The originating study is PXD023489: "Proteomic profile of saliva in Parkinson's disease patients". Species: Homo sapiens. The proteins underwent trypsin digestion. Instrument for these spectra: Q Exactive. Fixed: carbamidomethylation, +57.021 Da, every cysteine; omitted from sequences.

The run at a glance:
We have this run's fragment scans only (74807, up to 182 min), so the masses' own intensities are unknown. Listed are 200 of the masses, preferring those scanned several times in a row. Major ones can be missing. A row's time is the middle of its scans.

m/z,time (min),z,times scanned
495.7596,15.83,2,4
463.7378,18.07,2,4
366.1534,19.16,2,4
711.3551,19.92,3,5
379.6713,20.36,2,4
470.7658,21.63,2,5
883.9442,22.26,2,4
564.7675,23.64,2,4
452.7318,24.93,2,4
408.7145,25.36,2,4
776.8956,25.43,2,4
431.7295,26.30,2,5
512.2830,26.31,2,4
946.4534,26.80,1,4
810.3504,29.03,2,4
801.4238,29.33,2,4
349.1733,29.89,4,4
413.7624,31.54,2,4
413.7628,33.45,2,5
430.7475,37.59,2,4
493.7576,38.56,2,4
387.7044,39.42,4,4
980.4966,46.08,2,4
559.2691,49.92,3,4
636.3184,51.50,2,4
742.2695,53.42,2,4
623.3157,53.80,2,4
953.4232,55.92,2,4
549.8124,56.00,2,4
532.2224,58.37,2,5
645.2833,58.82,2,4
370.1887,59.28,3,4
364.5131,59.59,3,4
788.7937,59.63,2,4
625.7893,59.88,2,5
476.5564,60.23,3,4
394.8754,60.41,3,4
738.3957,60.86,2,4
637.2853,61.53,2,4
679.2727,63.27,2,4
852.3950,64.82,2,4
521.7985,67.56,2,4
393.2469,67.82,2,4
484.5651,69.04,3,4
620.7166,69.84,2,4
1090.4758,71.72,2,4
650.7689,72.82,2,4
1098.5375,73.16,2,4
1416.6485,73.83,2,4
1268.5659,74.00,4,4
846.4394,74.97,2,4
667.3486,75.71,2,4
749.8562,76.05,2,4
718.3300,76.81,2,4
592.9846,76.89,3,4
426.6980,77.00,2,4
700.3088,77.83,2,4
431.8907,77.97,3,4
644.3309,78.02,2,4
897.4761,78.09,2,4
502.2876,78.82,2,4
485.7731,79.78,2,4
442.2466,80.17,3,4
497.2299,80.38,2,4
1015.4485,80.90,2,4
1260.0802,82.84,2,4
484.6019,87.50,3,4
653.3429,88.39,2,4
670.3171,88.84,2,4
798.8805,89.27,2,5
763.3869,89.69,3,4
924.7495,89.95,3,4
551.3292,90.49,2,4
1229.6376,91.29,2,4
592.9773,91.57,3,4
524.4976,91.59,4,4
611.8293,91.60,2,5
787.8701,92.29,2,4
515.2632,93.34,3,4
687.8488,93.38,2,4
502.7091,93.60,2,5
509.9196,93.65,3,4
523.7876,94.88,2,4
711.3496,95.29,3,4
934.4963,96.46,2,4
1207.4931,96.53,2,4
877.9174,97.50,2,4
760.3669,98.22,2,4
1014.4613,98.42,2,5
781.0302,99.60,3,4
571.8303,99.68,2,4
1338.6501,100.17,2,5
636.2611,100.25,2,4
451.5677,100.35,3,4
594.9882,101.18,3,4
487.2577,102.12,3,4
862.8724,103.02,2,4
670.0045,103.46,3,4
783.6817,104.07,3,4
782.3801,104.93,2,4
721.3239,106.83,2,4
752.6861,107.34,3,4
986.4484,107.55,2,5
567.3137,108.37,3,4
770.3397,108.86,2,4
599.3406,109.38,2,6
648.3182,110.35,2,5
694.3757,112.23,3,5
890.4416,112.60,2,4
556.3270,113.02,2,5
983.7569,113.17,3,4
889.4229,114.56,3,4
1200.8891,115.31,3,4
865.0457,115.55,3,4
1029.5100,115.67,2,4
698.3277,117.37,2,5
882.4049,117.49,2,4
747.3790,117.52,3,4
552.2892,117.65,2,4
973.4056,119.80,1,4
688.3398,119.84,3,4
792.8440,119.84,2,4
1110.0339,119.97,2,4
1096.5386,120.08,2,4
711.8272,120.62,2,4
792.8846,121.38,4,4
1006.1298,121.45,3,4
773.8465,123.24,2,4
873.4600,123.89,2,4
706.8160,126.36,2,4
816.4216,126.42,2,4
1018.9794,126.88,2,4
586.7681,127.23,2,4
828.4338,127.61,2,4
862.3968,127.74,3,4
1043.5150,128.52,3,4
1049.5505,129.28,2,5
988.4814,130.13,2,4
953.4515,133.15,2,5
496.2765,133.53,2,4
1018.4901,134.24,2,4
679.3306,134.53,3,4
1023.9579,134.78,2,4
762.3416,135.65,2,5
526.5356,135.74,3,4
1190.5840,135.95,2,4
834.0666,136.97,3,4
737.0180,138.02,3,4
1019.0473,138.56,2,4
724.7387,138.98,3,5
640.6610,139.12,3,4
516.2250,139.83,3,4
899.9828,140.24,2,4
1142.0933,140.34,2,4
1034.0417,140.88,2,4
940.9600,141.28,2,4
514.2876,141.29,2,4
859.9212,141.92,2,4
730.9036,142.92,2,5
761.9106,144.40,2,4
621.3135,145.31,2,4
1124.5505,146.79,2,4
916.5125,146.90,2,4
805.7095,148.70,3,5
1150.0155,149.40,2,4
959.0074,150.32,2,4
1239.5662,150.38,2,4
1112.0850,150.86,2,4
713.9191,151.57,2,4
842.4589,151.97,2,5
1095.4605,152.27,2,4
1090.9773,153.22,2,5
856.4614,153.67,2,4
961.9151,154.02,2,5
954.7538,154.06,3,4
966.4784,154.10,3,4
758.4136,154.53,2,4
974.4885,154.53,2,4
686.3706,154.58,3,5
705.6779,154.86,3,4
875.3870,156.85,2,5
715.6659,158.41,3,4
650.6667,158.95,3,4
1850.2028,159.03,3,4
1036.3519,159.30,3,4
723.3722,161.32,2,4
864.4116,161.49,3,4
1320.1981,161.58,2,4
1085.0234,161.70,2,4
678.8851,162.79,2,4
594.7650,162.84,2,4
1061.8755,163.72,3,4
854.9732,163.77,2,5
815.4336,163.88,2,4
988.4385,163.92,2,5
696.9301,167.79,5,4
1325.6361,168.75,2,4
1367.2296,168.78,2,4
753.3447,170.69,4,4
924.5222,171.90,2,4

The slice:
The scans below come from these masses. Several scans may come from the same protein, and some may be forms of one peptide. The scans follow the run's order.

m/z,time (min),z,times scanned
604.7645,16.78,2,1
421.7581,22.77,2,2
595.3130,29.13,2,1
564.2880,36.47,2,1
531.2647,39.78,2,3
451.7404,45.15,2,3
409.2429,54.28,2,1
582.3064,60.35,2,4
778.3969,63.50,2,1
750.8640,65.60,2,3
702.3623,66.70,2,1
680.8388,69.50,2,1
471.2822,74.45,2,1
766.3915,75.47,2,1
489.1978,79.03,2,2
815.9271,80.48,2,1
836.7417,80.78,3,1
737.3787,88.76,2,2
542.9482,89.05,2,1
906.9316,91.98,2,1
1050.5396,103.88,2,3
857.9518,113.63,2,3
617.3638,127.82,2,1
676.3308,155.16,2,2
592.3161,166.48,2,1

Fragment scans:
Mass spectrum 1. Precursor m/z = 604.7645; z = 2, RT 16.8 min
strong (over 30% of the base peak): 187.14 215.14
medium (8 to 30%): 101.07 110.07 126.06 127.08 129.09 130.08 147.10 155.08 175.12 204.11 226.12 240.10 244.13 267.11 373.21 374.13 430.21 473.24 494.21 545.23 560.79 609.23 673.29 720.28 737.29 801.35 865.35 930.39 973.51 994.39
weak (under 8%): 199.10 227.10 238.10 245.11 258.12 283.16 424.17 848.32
Interpretation: TLEQQDGM[Oxidation]DR
Confidence in the match: confident, 99%
Fragment annotation:
| m/z | ion |
|---|---|
| 175.12 | y1 |
| 609.23 | y5 |
| 737.29 | y6 |
| 865.35 | y7 |
| 994.39 | y8 |
| 215.14 | b2 |
| 430.21 | y4-CH4SO |
| 673.29 | y6-CH4SO |
| 801.35 | y7-CH4SO |
| 848.32 | y7-NH3 |
| 424.17 | y7-H2O 2+ |
| 930.39 | y8-CH4SO |
| 545.23 | y9-H2O 2+ |
| 187.14 | a2 |
| 101.07 | Imm-Q |

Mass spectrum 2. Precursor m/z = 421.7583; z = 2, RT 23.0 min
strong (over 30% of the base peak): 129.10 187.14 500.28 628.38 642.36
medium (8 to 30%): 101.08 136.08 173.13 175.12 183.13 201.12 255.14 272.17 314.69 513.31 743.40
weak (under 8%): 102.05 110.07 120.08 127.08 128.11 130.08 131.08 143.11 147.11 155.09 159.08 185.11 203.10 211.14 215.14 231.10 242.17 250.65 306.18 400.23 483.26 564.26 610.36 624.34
Interpretation: TIKPLDR
Confidence in the match: likely, 70%
Alternatives: none of these [unlikely, 30%]
Fragment annotation:
| m/z | ion |
|---|---|
| 175.12 | y1 |
| 500.28 | y4 |
| 250.65 | y4 2+ |
| 628.38 | y5 |
| 314.69 | y5 2+ |
| 215.14 | b2 |
| 483.26 | y4-NH3 |
| 610.36 | y5-H2O |
| 306.18 | y5-NH3 2+ |
| 187.14 | a2 |

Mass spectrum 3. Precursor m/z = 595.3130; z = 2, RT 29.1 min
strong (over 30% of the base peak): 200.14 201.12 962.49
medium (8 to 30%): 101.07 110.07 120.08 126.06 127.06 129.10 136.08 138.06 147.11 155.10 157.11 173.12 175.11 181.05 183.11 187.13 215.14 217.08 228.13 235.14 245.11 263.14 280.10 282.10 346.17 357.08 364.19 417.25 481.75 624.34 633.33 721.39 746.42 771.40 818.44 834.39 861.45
Interpretation: NITDLSENRK
Confidence in the match: confident, 99%
Fragment annotation:
| m/z | ion |
|---|---|
| 417.25 | y3 |
| 633.33 | y5 |
| 746.42 | y6 |
| 861.45 | y7 |
| 962.49 | y8 |
| 481.75 | y8 2+ |
| 228.13 | b2 |
| 200.14 | a2 |

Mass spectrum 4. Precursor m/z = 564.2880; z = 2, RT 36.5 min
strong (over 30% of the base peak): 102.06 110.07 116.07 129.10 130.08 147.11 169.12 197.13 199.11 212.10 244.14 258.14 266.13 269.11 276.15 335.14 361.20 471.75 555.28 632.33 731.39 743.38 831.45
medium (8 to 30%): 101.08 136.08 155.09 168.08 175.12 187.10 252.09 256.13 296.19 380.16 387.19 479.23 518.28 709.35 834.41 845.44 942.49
Interpretation: QGPNVNLEEK
Confidence in the match: confident, 99%
Fragment annotation:
| m/z | ion |
|---|---|
| 276.15 | y2 |
| 518.28 | y4 |
| 632.33 | y5 |
| 731.39 | y6 |
| 845.44 | y7 |
| 942.49 | y8 |
| 471.75 | y8 2+ |
| 387.19 | y3-H2O |
| 168.08 | b2-H2O |
| 380.16 | b4-NH3 |
| 479.23 | b5-NH3 |
| 834.41 | b8-H2O |
| 555.28 | precursor-H2O 2+ |
| 102.06 | Imm-E |

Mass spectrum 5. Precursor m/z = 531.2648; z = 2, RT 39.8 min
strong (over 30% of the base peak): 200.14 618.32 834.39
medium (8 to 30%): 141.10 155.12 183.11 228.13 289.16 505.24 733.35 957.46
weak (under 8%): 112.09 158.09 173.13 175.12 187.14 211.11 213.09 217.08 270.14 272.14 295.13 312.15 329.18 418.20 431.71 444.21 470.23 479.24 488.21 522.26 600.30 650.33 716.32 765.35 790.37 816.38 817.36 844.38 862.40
Compared with scan 3, this peptide measures about 128.10 Da lighter. Shared peaks include scan 3's b2. Moved by the same mass: that scan's y3 to 289.16 (y2 here), y5 to 505.24 (y4 here), y6 to 618.32 (y5 here), y7 to 733.35 (y6 here), y8 to 834.39 (y7 here).
Interpretation: NITDLSENR
Confidence in the match: confident, 99%
Fragment annotation:
| m/z | ion |
|---|---|
| 175.12 | y1 |
| 289.16 | y2 |
| 418.20 | y3 |
| 505.24 | y4 |
| 618.32 | y5 |
| 733.35 | y6 |
| 834.39 | y7 |
| 228.13 | b2 |
| 329.18 | b3 |
| 444.21 | b4 |
| 158.09 | y1-NH3 |
| 272.14 | y2-NH3 |
| 488.21 | y4-NH3 |
| 716.32 | y6-NH3 |
| 816.38 | y7-H2O |
| 211.11 | b2-NH3 |
| 312.15 | b3-NH3 |
| 200.14 | a2 |
| 522.26 | precursor-H2O 2+ |
| 217.08 | int(TD) |

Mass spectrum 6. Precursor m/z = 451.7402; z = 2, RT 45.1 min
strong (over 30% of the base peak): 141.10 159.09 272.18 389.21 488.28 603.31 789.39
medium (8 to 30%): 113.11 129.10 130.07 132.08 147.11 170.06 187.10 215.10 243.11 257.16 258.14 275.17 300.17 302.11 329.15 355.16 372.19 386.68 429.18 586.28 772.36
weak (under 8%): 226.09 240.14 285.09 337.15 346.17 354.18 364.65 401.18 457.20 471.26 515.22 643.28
Interpretation: IWDVNQK
Confidence in the match: confident, 99%
Fragment annotation:
| m/z | ion |
|---|---|
| 147.11 | y1 |
| 275.17 | y2 |
| 389.21 | y3 |
| 488.28 | y4 |
| 603.31 | y5 |
| 789.39 | y6 |
| 300.17 | b2 |
| 257.16 | y2-H2O |
| 258.14 | y2-NH3 |
| 372.19 | y3-NH3 |
| 471.26 | y4-NH3 |
| 586.28 | y5-NH3 |
| 772.36 | y6-NH3 |
| 386.68 | y6-NH3 2+ |
| 272.18 | a2 |
| 215.10 | int(DV) |
| 243.11 | int(NQ) |
| 302.11 | int(WD) |
| 329.15 | int(DVN) |
| 401.18 | int(WDV) |
| 457.20 | int(DVNQ) |
| 515.22 | int(WDVN) |
| 159.09 | Imm-W |

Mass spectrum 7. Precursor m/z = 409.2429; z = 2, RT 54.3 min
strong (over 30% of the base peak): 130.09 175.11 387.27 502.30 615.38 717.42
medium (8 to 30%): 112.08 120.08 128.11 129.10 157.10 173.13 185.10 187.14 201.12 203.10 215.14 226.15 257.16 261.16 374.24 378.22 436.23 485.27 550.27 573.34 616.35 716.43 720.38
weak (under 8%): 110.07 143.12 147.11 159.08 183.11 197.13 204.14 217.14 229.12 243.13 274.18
Interpretation: TTLDIVR
Confidence in the match: confident, 99%
Fragment annotation:
| m/z | ion |
|---|---|
| 274.18 | y2 |
| 387.27 | y3 |
| 502.30 | y4 |
| 615.38 | y5 |
| 716.43 | y6 |
| 203.10 | b2 |
| 257.16 | y2-NH3 |
| 485.27 | y4-NH3 |

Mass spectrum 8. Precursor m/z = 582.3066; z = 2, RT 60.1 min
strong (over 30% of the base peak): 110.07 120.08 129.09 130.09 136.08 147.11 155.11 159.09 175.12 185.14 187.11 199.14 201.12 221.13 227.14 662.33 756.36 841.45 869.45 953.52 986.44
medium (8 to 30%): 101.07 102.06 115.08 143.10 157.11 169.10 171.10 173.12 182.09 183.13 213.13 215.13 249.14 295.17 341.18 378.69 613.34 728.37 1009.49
Interpretation: TSRPENAIIY
Confidence in the match: unlikely, 30%
Alternatives: none of these [likely, 70%]
Fragment annotation:
| m/z | ion |
|---|---|
| 295.17 | y2 |
| 756.36 | b7 |
| 378.69 | b7 2+ |
| 869.45 | b8 |
| 728.37 | a7 |
| 841.45 | a8 |
| 102.06 | Imm-E |
| 136.08 | Imm-Y |

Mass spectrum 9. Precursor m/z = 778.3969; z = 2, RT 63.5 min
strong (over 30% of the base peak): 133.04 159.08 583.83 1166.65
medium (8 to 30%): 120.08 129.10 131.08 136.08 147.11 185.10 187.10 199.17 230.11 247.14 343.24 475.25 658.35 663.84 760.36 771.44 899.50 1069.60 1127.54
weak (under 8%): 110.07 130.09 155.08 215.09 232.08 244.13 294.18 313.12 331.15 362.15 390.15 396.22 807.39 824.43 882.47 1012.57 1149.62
Interpretation: SAACPGLQLSNNPVK
Confidence in the match: confident, 99%
Fragment annotation:
| m/z | ion |
|---|---|
| 147.11 | y1 |
| 343.24 | y3 |
| 658.35 | y6 |
| 771.44 | y7 |
| 899.50 | y8 |
| 1012.57 | y9 |
| 1069.60 | y10 |
| 1166.65 | y11 |
| 583.83 | y11 2+ |
| 663.84 | y12 2+ |
| 159.08 | b2 |
| 230.11 | b3 |
| 390.15 | b4 |
| 130.09 | y1-NH3 |
| 882.47 | y8-NH3 |
| 1149.62 | y11-NH3 |
| 131.08 | a2 |
| 362.15 | a4 |
| 155.08 | int(PG) |
| 232.08 | int(AC) |
| 396.22 | int(PGLQ) |
| 133.04 | Imm-C(cam) |

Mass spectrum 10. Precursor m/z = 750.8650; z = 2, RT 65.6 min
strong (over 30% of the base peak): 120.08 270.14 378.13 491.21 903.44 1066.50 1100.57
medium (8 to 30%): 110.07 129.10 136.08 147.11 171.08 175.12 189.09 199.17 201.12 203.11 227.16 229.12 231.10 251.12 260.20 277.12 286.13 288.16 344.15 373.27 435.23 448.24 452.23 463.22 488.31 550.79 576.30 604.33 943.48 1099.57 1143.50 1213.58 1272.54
Interpretation: STVFYPSDGVATEK
Confidence in the match: confident, 99%
Fragment annotation:
| m/z | ion |
|---|---|
| 147.11 | y1 |
| 448.24 | y4 |
| 604.33 | y6 |
| 903.44 | y9 |
| 452.23 | y9 2+ |
| 1066.50 | y10 |
| 1213.58 | y11 |
| 189.09 | b2 |
| 288.16 | b3 |
| 435.23 | b4 |
| 270.14 | b3-H2O |
| 231.10 | int(TE) |
| 120.08 | Imm-F |
| 136.08 | Imm-Y |

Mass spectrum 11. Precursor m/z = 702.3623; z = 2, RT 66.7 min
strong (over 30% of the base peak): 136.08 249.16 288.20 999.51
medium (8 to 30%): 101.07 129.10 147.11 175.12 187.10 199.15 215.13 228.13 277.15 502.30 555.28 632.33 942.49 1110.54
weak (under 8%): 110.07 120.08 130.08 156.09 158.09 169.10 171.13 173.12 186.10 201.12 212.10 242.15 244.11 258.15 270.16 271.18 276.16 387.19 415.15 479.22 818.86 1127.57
Compared with scan 4, the neutral mass is about 276.15 Da heavier. Shared peaks include that scan's y2, y5 and y8.
Interpretation: YLQGPNVNLEEK
Confidence in the match: probable, 90%
Fragment annotation:
| m/z | ion |
|---|---|
| 276.16 | y2 |
| 632.33 | y5 |
| 942.49 | y8 |
| 1127.57 | y10 |
| 277.15 | b2 |
| 258.15 | y2-H2O |
| 387.19 | y3-H2O |
| 555.28 | y10-H2O 2+ |
| 1110.54 | b10-H2O |
| 249.16 | a2 |
| 101.07 | Imm-Q |
| 136.08 | Imm-Y |

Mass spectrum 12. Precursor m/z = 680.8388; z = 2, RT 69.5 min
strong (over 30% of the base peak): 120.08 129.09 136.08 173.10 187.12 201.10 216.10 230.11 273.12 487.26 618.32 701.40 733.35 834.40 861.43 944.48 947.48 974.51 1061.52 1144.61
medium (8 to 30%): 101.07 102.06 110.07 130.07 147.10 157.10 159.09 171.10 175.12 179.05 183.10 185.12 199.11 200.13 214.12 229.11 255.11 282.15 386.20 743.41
Relative to scan 5, the neutral mass is about 299.15 Da heavier. Shared peaks include scan 5's y1, y5, y6 and y7.
Interpretation: EAVNITDLSENR
Confidence in the match: confident, 99%
Fragment annotation:
| m/z | ion |
|---|---|
| 175.12 | y1 |
| 618.32 | y5 |
| 733.35 | y6 |
| 834.40 | y7 |
| 947.48 | y8 |
| 1061.52 | y9 |
| 282.15 | b3-H2O |
| 102.06 | a1 |

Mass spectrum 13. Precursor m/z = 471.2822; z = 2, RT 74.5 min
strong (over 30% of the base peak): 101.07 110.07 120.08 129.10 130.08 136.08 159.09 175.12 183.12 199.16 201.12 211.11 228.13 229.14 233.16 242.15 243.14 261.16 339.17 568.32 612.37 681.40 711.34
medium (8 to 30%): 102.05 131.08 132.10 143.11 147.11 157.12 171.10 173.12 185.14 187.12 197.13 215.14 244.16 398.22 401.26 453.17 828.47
Interpretation: LFLGIHGGK
Confidence in the match: likely, 75%
Alternatives: none of these [unlikely, 25%]
Fragment annotation:
| m/z | ion |
|---|---|
| 398.22 | y4 |
| 568.32 | y6 |
| 828.47 | y8 |
| 261.16 | b2 |
| 681.40 | b6 |
| 233.16 | a2 |
| 110.07 | Imm-H |
| 120.08 | Imm-F |

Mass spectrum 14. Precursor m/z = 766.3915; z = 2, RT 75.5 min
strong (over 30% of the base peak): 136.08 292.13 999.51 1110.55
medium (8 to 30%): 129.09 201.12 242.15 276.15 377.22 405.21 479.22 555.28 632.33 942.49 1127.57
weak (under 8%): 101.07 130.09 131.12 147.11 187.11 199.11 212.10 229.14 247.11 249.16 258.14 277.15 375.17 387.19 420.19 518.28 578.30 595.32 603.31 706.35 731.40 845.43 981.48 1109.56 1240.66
Compared with scan 11, this peptide measures about 128.06 Da heavier. Recurring here: that scan's y2, y5 and y8. Moved by the same mass: that scan's b2 to 405.21 (b4 here).
Interpretation: AGYLQGPNVNLEEK
Confidence in the match: confident, 99%
Fragment annotation:
| m/z | ion |
|---|---|
| 147.11 | y1 |
| 276.15 | y2 |
| 518.28 | y4 |
| 632.33 | y5 |
| 731.40 | y6 |
| 845.43 | y7 |
| 942.49 | y8 |
| 999.51 | y9 |
| 1240.66 | y11 |
| 292.13 | b3 |
| 405.21 | b4 |
| 1127.57 | b11 |
| 130.09 | y1-NH3 |
| 258.14 | y2-H2O |
| 387.19 | y3-H2O |
| 555.28 | y10-H2O 2+ |
| 1110.55 | b11-NH3 |
| 101.07 | a2 |
| 377.22 | a4 |
| 212.10 | int(PN) |
| 242.15 | int(LQ) |
| 136.08 | Imm-Y |

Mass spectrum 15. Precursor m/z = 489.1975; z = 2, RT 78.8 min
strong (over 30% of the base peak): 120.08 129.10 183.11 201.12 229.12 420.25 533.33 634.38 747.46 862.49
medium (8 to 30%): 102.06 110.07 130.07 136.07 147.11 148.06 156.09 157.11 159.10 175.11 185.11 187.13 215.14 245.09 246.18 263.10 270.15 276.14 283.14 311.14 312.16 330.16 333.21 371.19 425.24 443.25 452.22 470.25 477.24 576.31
Interpretation: FYFQEDE
Confidence in the match: likely, 75%
Alternatives: none of these [unlikely, 25%]
Fragment annotation:
| m/z | ion |
|---|---|
| 148.06 | y1 |
| 311.14 | b2 |
| 283.14 | a2 |
| 102.06 | Imm-E |
| 120.08 | Imm-F |
| 136.07 | Imm-Y |
Likely interfering peptide: IDITLSSVK (2+, m/z 488.29): y3 333.21, y4 420.25, b4 443.25, y5 533.33, y6 634.38, y7 747.46, y8 862.49

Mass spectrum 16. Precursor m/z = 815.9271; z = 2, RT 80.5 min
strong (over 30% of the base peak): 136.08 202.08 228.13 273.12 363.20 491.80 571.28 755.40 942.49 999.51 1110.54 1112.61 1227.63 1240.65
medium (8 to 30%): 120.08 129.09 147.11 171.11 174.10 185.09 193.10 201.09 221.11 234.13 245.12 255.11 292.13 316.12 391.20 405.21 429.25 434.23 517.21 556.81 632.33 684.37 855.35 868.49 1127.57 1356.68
Compared with scan 14, the neutral mass is about 99.07 Da heavier. Recurring here: scan 14's y1, y5, y8 and y11. Shifted by that mass: scan 14's b3 to 391.20 (b4 here).
Interpretation: VAGYLQGPNVNLEEK
Confidence in the match: confident, 99%
Fragment annotation:
| m/z | ion |
|---|---|
| 147.11 | y1 |
| 632.33 | y5 |
| 942.49 | y8 |
| 1127.57 | y10 |
| 1240.65 | y11 |
| 171.11 | b2 |
| 228.13 | b3 |
| 391.20 | b4 |
| 1110.54 | y10-NH3 |
| 363.20 | a4 |
| 292.13 | int(AGY) |
| 405.21 | int(YLQ) |
| 136.08 | Imm-Y |

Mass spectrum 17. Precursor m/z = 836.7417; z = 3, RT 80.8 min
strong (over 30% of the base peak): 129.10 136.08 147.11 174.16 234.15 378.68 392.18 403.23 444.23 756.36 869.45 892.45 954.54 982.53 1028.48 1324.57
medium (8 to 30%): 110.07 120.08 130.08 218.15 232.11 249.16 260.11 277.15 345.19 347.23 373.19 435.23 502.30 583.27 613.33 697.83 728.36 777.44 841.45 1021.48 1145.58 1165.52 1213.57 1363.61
Interpretation: TSRPENAIIYNNNEDFQVGQAK
Confidence in the match: confident, 99%
Fragment annotation:
| m/z | ion |
|---|---|
| 147.11 | y1 |
| 218.15 | y2 |
| 403.23 | y4 |
| 502.30 | y5 |
| 892.45 | y8 |
| 1021.48 | y9 |
| 1363.61 | y12 |
| 345.19 | b3 |
| 756.36 | b7 |
| 378.68 | b7 2+ |
| 869.45 | b8 |
| 435.23 | b8 2+ |
| 982.53 | b9 |
| 1145.58 | b10 |
| 130.08 | y1-NH3 |
| 613.33 | y6-NH3 |
| 728.36 | a7 |
| 841.45 | a8 |
| 954.54 | a9 |
| 120.08 | Imm-F |
| 136.08 | Imm-Y |
Likely interfering peptide: LYDLHGDCSYVLSK (2+, m/z 835.40): y2 234.15, y3 347.23, b3 392.18, y9 1028.48, y10 1165.52

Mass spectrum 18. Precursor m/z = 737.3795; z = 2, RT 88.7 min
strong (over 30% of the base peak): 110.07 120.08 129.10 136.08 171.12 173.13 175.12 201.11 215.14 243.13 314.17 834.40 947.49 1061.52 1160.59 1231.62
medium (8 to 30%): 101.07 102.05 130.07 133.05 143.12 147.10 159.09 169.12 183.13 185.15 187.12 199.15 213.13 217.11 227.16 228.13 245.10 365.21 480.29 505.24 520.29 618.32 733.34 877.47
Compared with scan 12, this peptide measures about 113.08 Da heavier. The peaks in common include that scan's y1, y5, y6, y7, y8 and y9.
Interpretation: LEAVNITDLSENR
Confidence in the match: confident, 99%
Fragment annotation:
| m/z | ion |
|---|---|
| 175.12 | y1 |
| 505.24 | y4 |
| 618.32 | y5 |
| 733.34 | y6 |
| 834.40 | y7 |
| 947.49 | y8 |
| 1061.52 | y9 |
| 1160.59 | y10 |
| 1231.62 | y11 |
| 243.13 | b2 |
| 314.17 | b3 |
| 215.14 | a2 |
| 102.05 | Imm-E |

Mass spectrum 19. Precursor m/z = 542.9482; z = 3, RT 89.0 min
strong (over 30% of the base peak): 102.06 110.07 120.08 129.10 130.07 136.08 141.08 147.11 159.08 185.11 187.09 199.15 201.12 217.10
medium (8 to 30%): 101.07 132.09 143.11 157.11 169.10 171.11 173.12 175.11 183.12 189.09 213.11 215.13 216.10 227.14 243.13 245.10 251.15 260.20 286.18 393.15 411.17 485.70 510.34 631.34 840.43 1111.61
Interpretation: GELSEDSSNVVHLIK
Confidence in the match: possible, 60%
Alternatives: none of these [possible, 40%]
Fragment annotation:
| m/z | ion |
|---|---|
| 260.20 | y2 |
| 510.34 | y4 |
| 1111.61 | y10 |
| 110.07 | Imm-H |

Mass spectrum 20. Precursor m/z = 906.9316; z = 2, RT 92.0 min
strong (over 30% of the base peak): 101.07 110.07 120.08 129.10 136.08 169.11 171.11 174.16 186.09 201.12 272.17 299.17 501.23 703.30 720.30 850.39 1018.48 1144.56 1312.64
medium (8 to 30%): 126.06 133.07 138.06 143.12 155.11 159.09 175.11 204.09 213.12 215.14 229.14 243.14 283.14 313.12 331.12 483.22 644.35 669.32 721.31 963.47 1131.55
Interpretation: LGQSDPAPLQHQMDIY
Confidence in the match: likely, 80%
Alternatives: none of these [unlikely, 20%]
Fragment annotation:
| m/z | ion |
|---|---|
| 1312.64 | y11 |
| 850.39 | y15 2+ |
| 171.11 | b2 |
| 299.17 | b3 |
| 501.23 | b5 |
| 669.32 | b7 |
| 1144.56 | b11 |
| 483.22 | b5-H2O |
| 143.12 | a2 |
| 331.12 | int(QSD) |
| 644.35 | int(PAPLQH) |
| 101.07 | Imm-Q |
| 110.07 | Imm-H |
| 136.08 | Imm-Y |

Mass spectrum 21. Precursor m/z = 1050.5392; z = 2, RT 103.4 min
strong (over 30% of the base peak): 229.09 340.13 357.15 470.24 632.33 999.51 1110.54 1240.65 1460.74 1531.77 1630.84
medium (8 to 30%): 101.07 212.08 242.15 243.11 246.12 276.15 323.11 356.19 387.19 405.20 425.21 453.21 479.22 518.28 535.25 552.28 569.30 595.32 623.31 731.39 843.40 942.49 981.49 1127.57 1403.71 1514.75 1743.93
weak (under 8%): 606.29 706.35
Compared with scan 16, this peptide measures about 469.22 Da heavier. Recurring here: that scan's y5, y8, y10 and y11.
Interpretation: NNQLVAGYLQGPNVNLEEK
Confidence in the match: confident, 99%
Fragment annotation:
| m/z | ion |
|---|---|
| 276.15 | y2 |
| 405.20 | y3 |
| 518.28 | y4 |
| 632.33 | y5 |
| 731.39 | y6 |
| 942.49 | y8 |
| 999.51 | y9 |
| 1127.57 | y10 |
| 1240.65 | y11 |
| 1403.71 | y12 |
| 1460.74 | y13 |
| 1531.77 | y14 |
| 1630.84 | y15 |
| 1743.93 | y16 |
| 229.09 | b2 |
| 357.15 | b3 |
| 470.24 | b4 |
| 569.30 | b5 |
| 387.19 | y3-H2O |
| 1110.54 | y10-NH3 |
| 1514.75 | y14-NH3 |
| 453.21 | b4-NH3 |
| 552.28 | b5-NH3 |
| 623.31 | b6-NH3 |
| 843.40 | b8-NH3 |
| 242.15 | int(QL) |
| 356.19 | int(NQL) |
| 425.21 | int(PNVN) |
| 101.07 | Imm-Q |

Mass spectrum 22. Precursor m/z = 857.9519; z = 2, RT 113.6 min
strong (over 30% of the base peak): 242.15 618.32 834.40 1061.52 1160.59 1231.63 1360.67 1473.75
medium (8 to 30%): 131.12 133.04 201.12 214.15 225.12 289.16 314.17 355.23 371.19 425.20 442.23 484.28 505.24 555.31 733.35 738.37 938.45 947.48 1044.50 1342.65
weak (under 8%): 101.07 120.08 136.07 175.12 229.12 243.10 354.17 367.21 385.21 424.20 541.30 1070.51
Against scan 18, the neutral mass is about 241.14 Da heavier. Shared peaks include scan 18's y4, y5, y6, y7, y8, y9, y10 and y11. Moved by the same mass: scan 18's b2 to 484.28 (b4 here), b3 to 555.31 (b5 here).
Interpretation: LQLEAVNITDLSENR
Confidence in the match: confident, 99%
Fragment annotation:
| m/z | ion |
|---|---|
| 175.12 | y1 |
| 505.24 | y4 |
| 618.32 | y5 |
| 733.35 | y6 |
| 834.40 | y7 |
| 947.48 | y8 |
| 1061.52 | y9 |
| 1160.59 | y10 |
| 1231.63 | y11 |
| 1360.67 | y12 |
| 1473.75 | y13 |
| 242.15 | b2 |
| 355.23 | b3 |
| 484.28 | b4 |
| 555.31 | b5 |
| 1044.50 | y9-NH3 |
| 1342.65 | y12-H2O |
| 225.12 | b2-NH3 |
| 229.12 | int(DL) |
| 314.17 | int(LEA) |
| 371.19 | int(QLE) |
| 442.23 | int(QLEA) |
| 101.07 | Imm-Q |

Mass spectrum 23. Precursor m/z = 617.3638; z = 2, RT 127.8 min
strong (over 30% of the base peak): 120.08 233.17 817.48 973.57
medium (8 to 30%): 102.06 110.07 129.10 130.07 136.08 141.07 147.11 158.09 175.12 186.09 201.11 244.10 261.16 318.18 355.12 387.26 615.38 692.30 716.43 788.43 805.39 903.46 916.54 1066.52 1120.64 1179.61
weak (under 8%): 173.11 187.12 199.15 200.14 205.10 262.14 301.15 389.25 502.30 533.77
Against scan 7, this peptide measures about 416.24 Da heavier. Recurring here: scan 7's y4, y5 and y6.
Interpretation: IFGVTTLDIVR
Confidence in the match: confident, 99%
Fragment annotation:
| m/z | ion |
|---|---|
| 175.12 | y1 |
| 502.30 | y4 |
| 615.38 | y5 |
| 716.43 | y6 |
| 817.48 | y7 |
| 916.54 | y8 |
| 973.57 | y9 |
| 1120.64 | y10 |
| 261.16 | b2 |
| 318.18 | b3 |
| 158.09 | y1-NH3 |
| 233.17 | a2 |
| 205.10 | int(FG) |
| 120.08 | Imm-F |
Likely interfering peptide: NAEENLIYDYHLIDK (3+, m/z 617.30): y2 262.14, y6 788.43, y7 903.46, y8 1066.52, y9 1179.61

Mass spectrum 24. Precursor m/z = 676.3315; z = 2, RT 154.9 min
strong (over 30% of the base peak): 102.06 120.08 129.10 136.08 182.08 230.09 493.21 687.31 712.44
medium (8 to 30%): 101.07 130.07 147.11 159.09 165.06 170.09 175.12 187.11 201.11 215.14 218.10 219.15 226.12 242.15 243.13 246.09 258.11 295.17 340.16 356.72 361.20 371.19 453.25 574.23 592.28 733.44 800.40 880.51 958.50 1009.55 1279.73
Interpretation: NMAEQIIQEIY
Confidence in the match: confident, 99%
Fragment annotation:
| m/z | ion |
|---|---|
| 182.08 | y1 |
| 295.17 | y2 |
| 246.09 | b2 |
| 574.23 | b5 |
| 687.31 | b6 |
| 800.40 | b7 |
| 218.10 | a2 |
| 371.19 | int(EQI) |
| 101.07 | Imm-Q |
| 102.06 | Imm-E |
| 136.08 | Imm-Y |

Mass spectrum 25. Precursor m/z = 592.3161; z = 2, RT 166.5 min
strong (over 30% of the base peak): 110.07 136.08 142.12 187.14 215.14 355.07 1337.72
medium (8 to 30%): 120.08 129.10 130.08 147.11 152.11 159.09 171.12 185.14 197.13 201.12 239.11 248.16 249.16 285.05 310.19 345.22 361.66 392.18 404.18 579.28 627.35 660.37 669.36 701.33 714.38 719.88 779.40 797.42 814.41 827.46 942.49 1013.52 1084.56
Interpretation: VAADLSHIETK
Confidence in the match: probable, 90%
Fragment annotation:
| m/z | ion |
|---|---|
| 147.11 | y1 |
| 248.16 | y2 |
| 627.35 | y5 |
| 714.38 | y6 |
| 827.46 | y7 |
| 942.49 | y8 |
| 1013.52 | y9 |
| 1084.56 | y10 |
| 129.10 | y1-H2O |
| 110.07 | Imm-H |

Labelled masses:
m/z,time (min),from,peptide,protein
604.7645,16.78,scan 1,TLEQQDGM[Oxidation]DR,ITGB2
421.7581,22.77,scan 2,TIKPLDR (uncertain),"TKT, if the peptide is right"
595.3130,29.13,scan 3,NITDLSENRK,IL1RN
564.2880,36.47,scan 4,QGPNVNLEEK,IL1RN
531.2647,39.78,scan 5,NITDLSENR,IL1RN
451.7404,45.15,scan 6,IWDVNQK,IL1RN
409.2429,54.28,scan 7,TTLDIVR,MDH2
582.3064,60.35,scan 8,TSRPENAIIY (only a guess),"TKT, if the peptide is right"
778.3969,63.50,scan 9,SAACPGLQLSNNPVK,ITGB2
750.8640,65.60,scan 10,STVFYPSDGVATEK,TKT
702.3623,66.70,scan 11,YLQGPNVNLEEK,IL1RN
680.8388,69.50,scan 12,EAVNITDLSENR,IL1RN
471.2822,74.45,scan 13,LFLGIHGGK (uncertain),"IL1RN, if the peptide is right"
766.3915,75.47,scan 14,AGYLQGPNVNLEEK,IL1RN
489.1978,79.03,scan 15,FYFQEDE (uncertain),"IL1RN, if the peptide is right"
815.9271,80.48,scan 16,VAGYLQGPNVNLEEK,IL1RN
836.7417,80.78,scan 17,TSRPENAIIYNNNEDFQVGQAK,TKT
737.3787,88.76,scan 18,LEAVNITDLSENR,IL1RN
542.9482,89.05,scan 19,GELSEDSSNVVHLIK (uncertain),"ITGB2, if the peptide is right"
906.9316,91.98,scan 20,LGQSDPAPLQHQMDIY (uncertain),"TKT, if the peptide is right"
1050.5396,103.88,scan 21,NNQLVAGYLQGPNVNLEEK,IL1RN
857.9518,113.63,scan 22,LQLEAVNITDLSENR,IL1RN
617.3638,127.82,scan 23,IFGVTTLDIVR,MDH2
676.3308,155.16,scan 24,NMAEQIIQEIY,TKT
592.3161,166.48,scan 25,VAADLSHIETK,MDH2

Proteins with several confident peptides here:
- Scans 1 and 9: 2 peptides of Integrin beta-2 (ITGB2, P05107). These scans cover residues 644-658 and 675-684 of its 769 residues. Scan 19 may belong here too.
- Scans 3, 4, 5, 6, 11, 12, 14, 16, 18, 21 and 22: 11 peptides of Interleukin-1 receptor antagonist protein (IL1RN, P18510). These scans cover residues 40-46, 52-70 and 103-118 of its 177 residues. Scans 13 and 15 may belong here too.
- Scans 7, 23 and 25: 3 peptides of Malate dehydrogenase, mitochondrial (MDH2, P40926). These scans cover residues 64-74 and 166-176 of its 338 residues.
- Scans 10, 17 and 24: 3 peptides of Transketolase (TKT, P29401). These scans cover residues 265-275, 443-456 and 472-493 of its 623 residues. Scans 2, 8 and 20 may belong here too.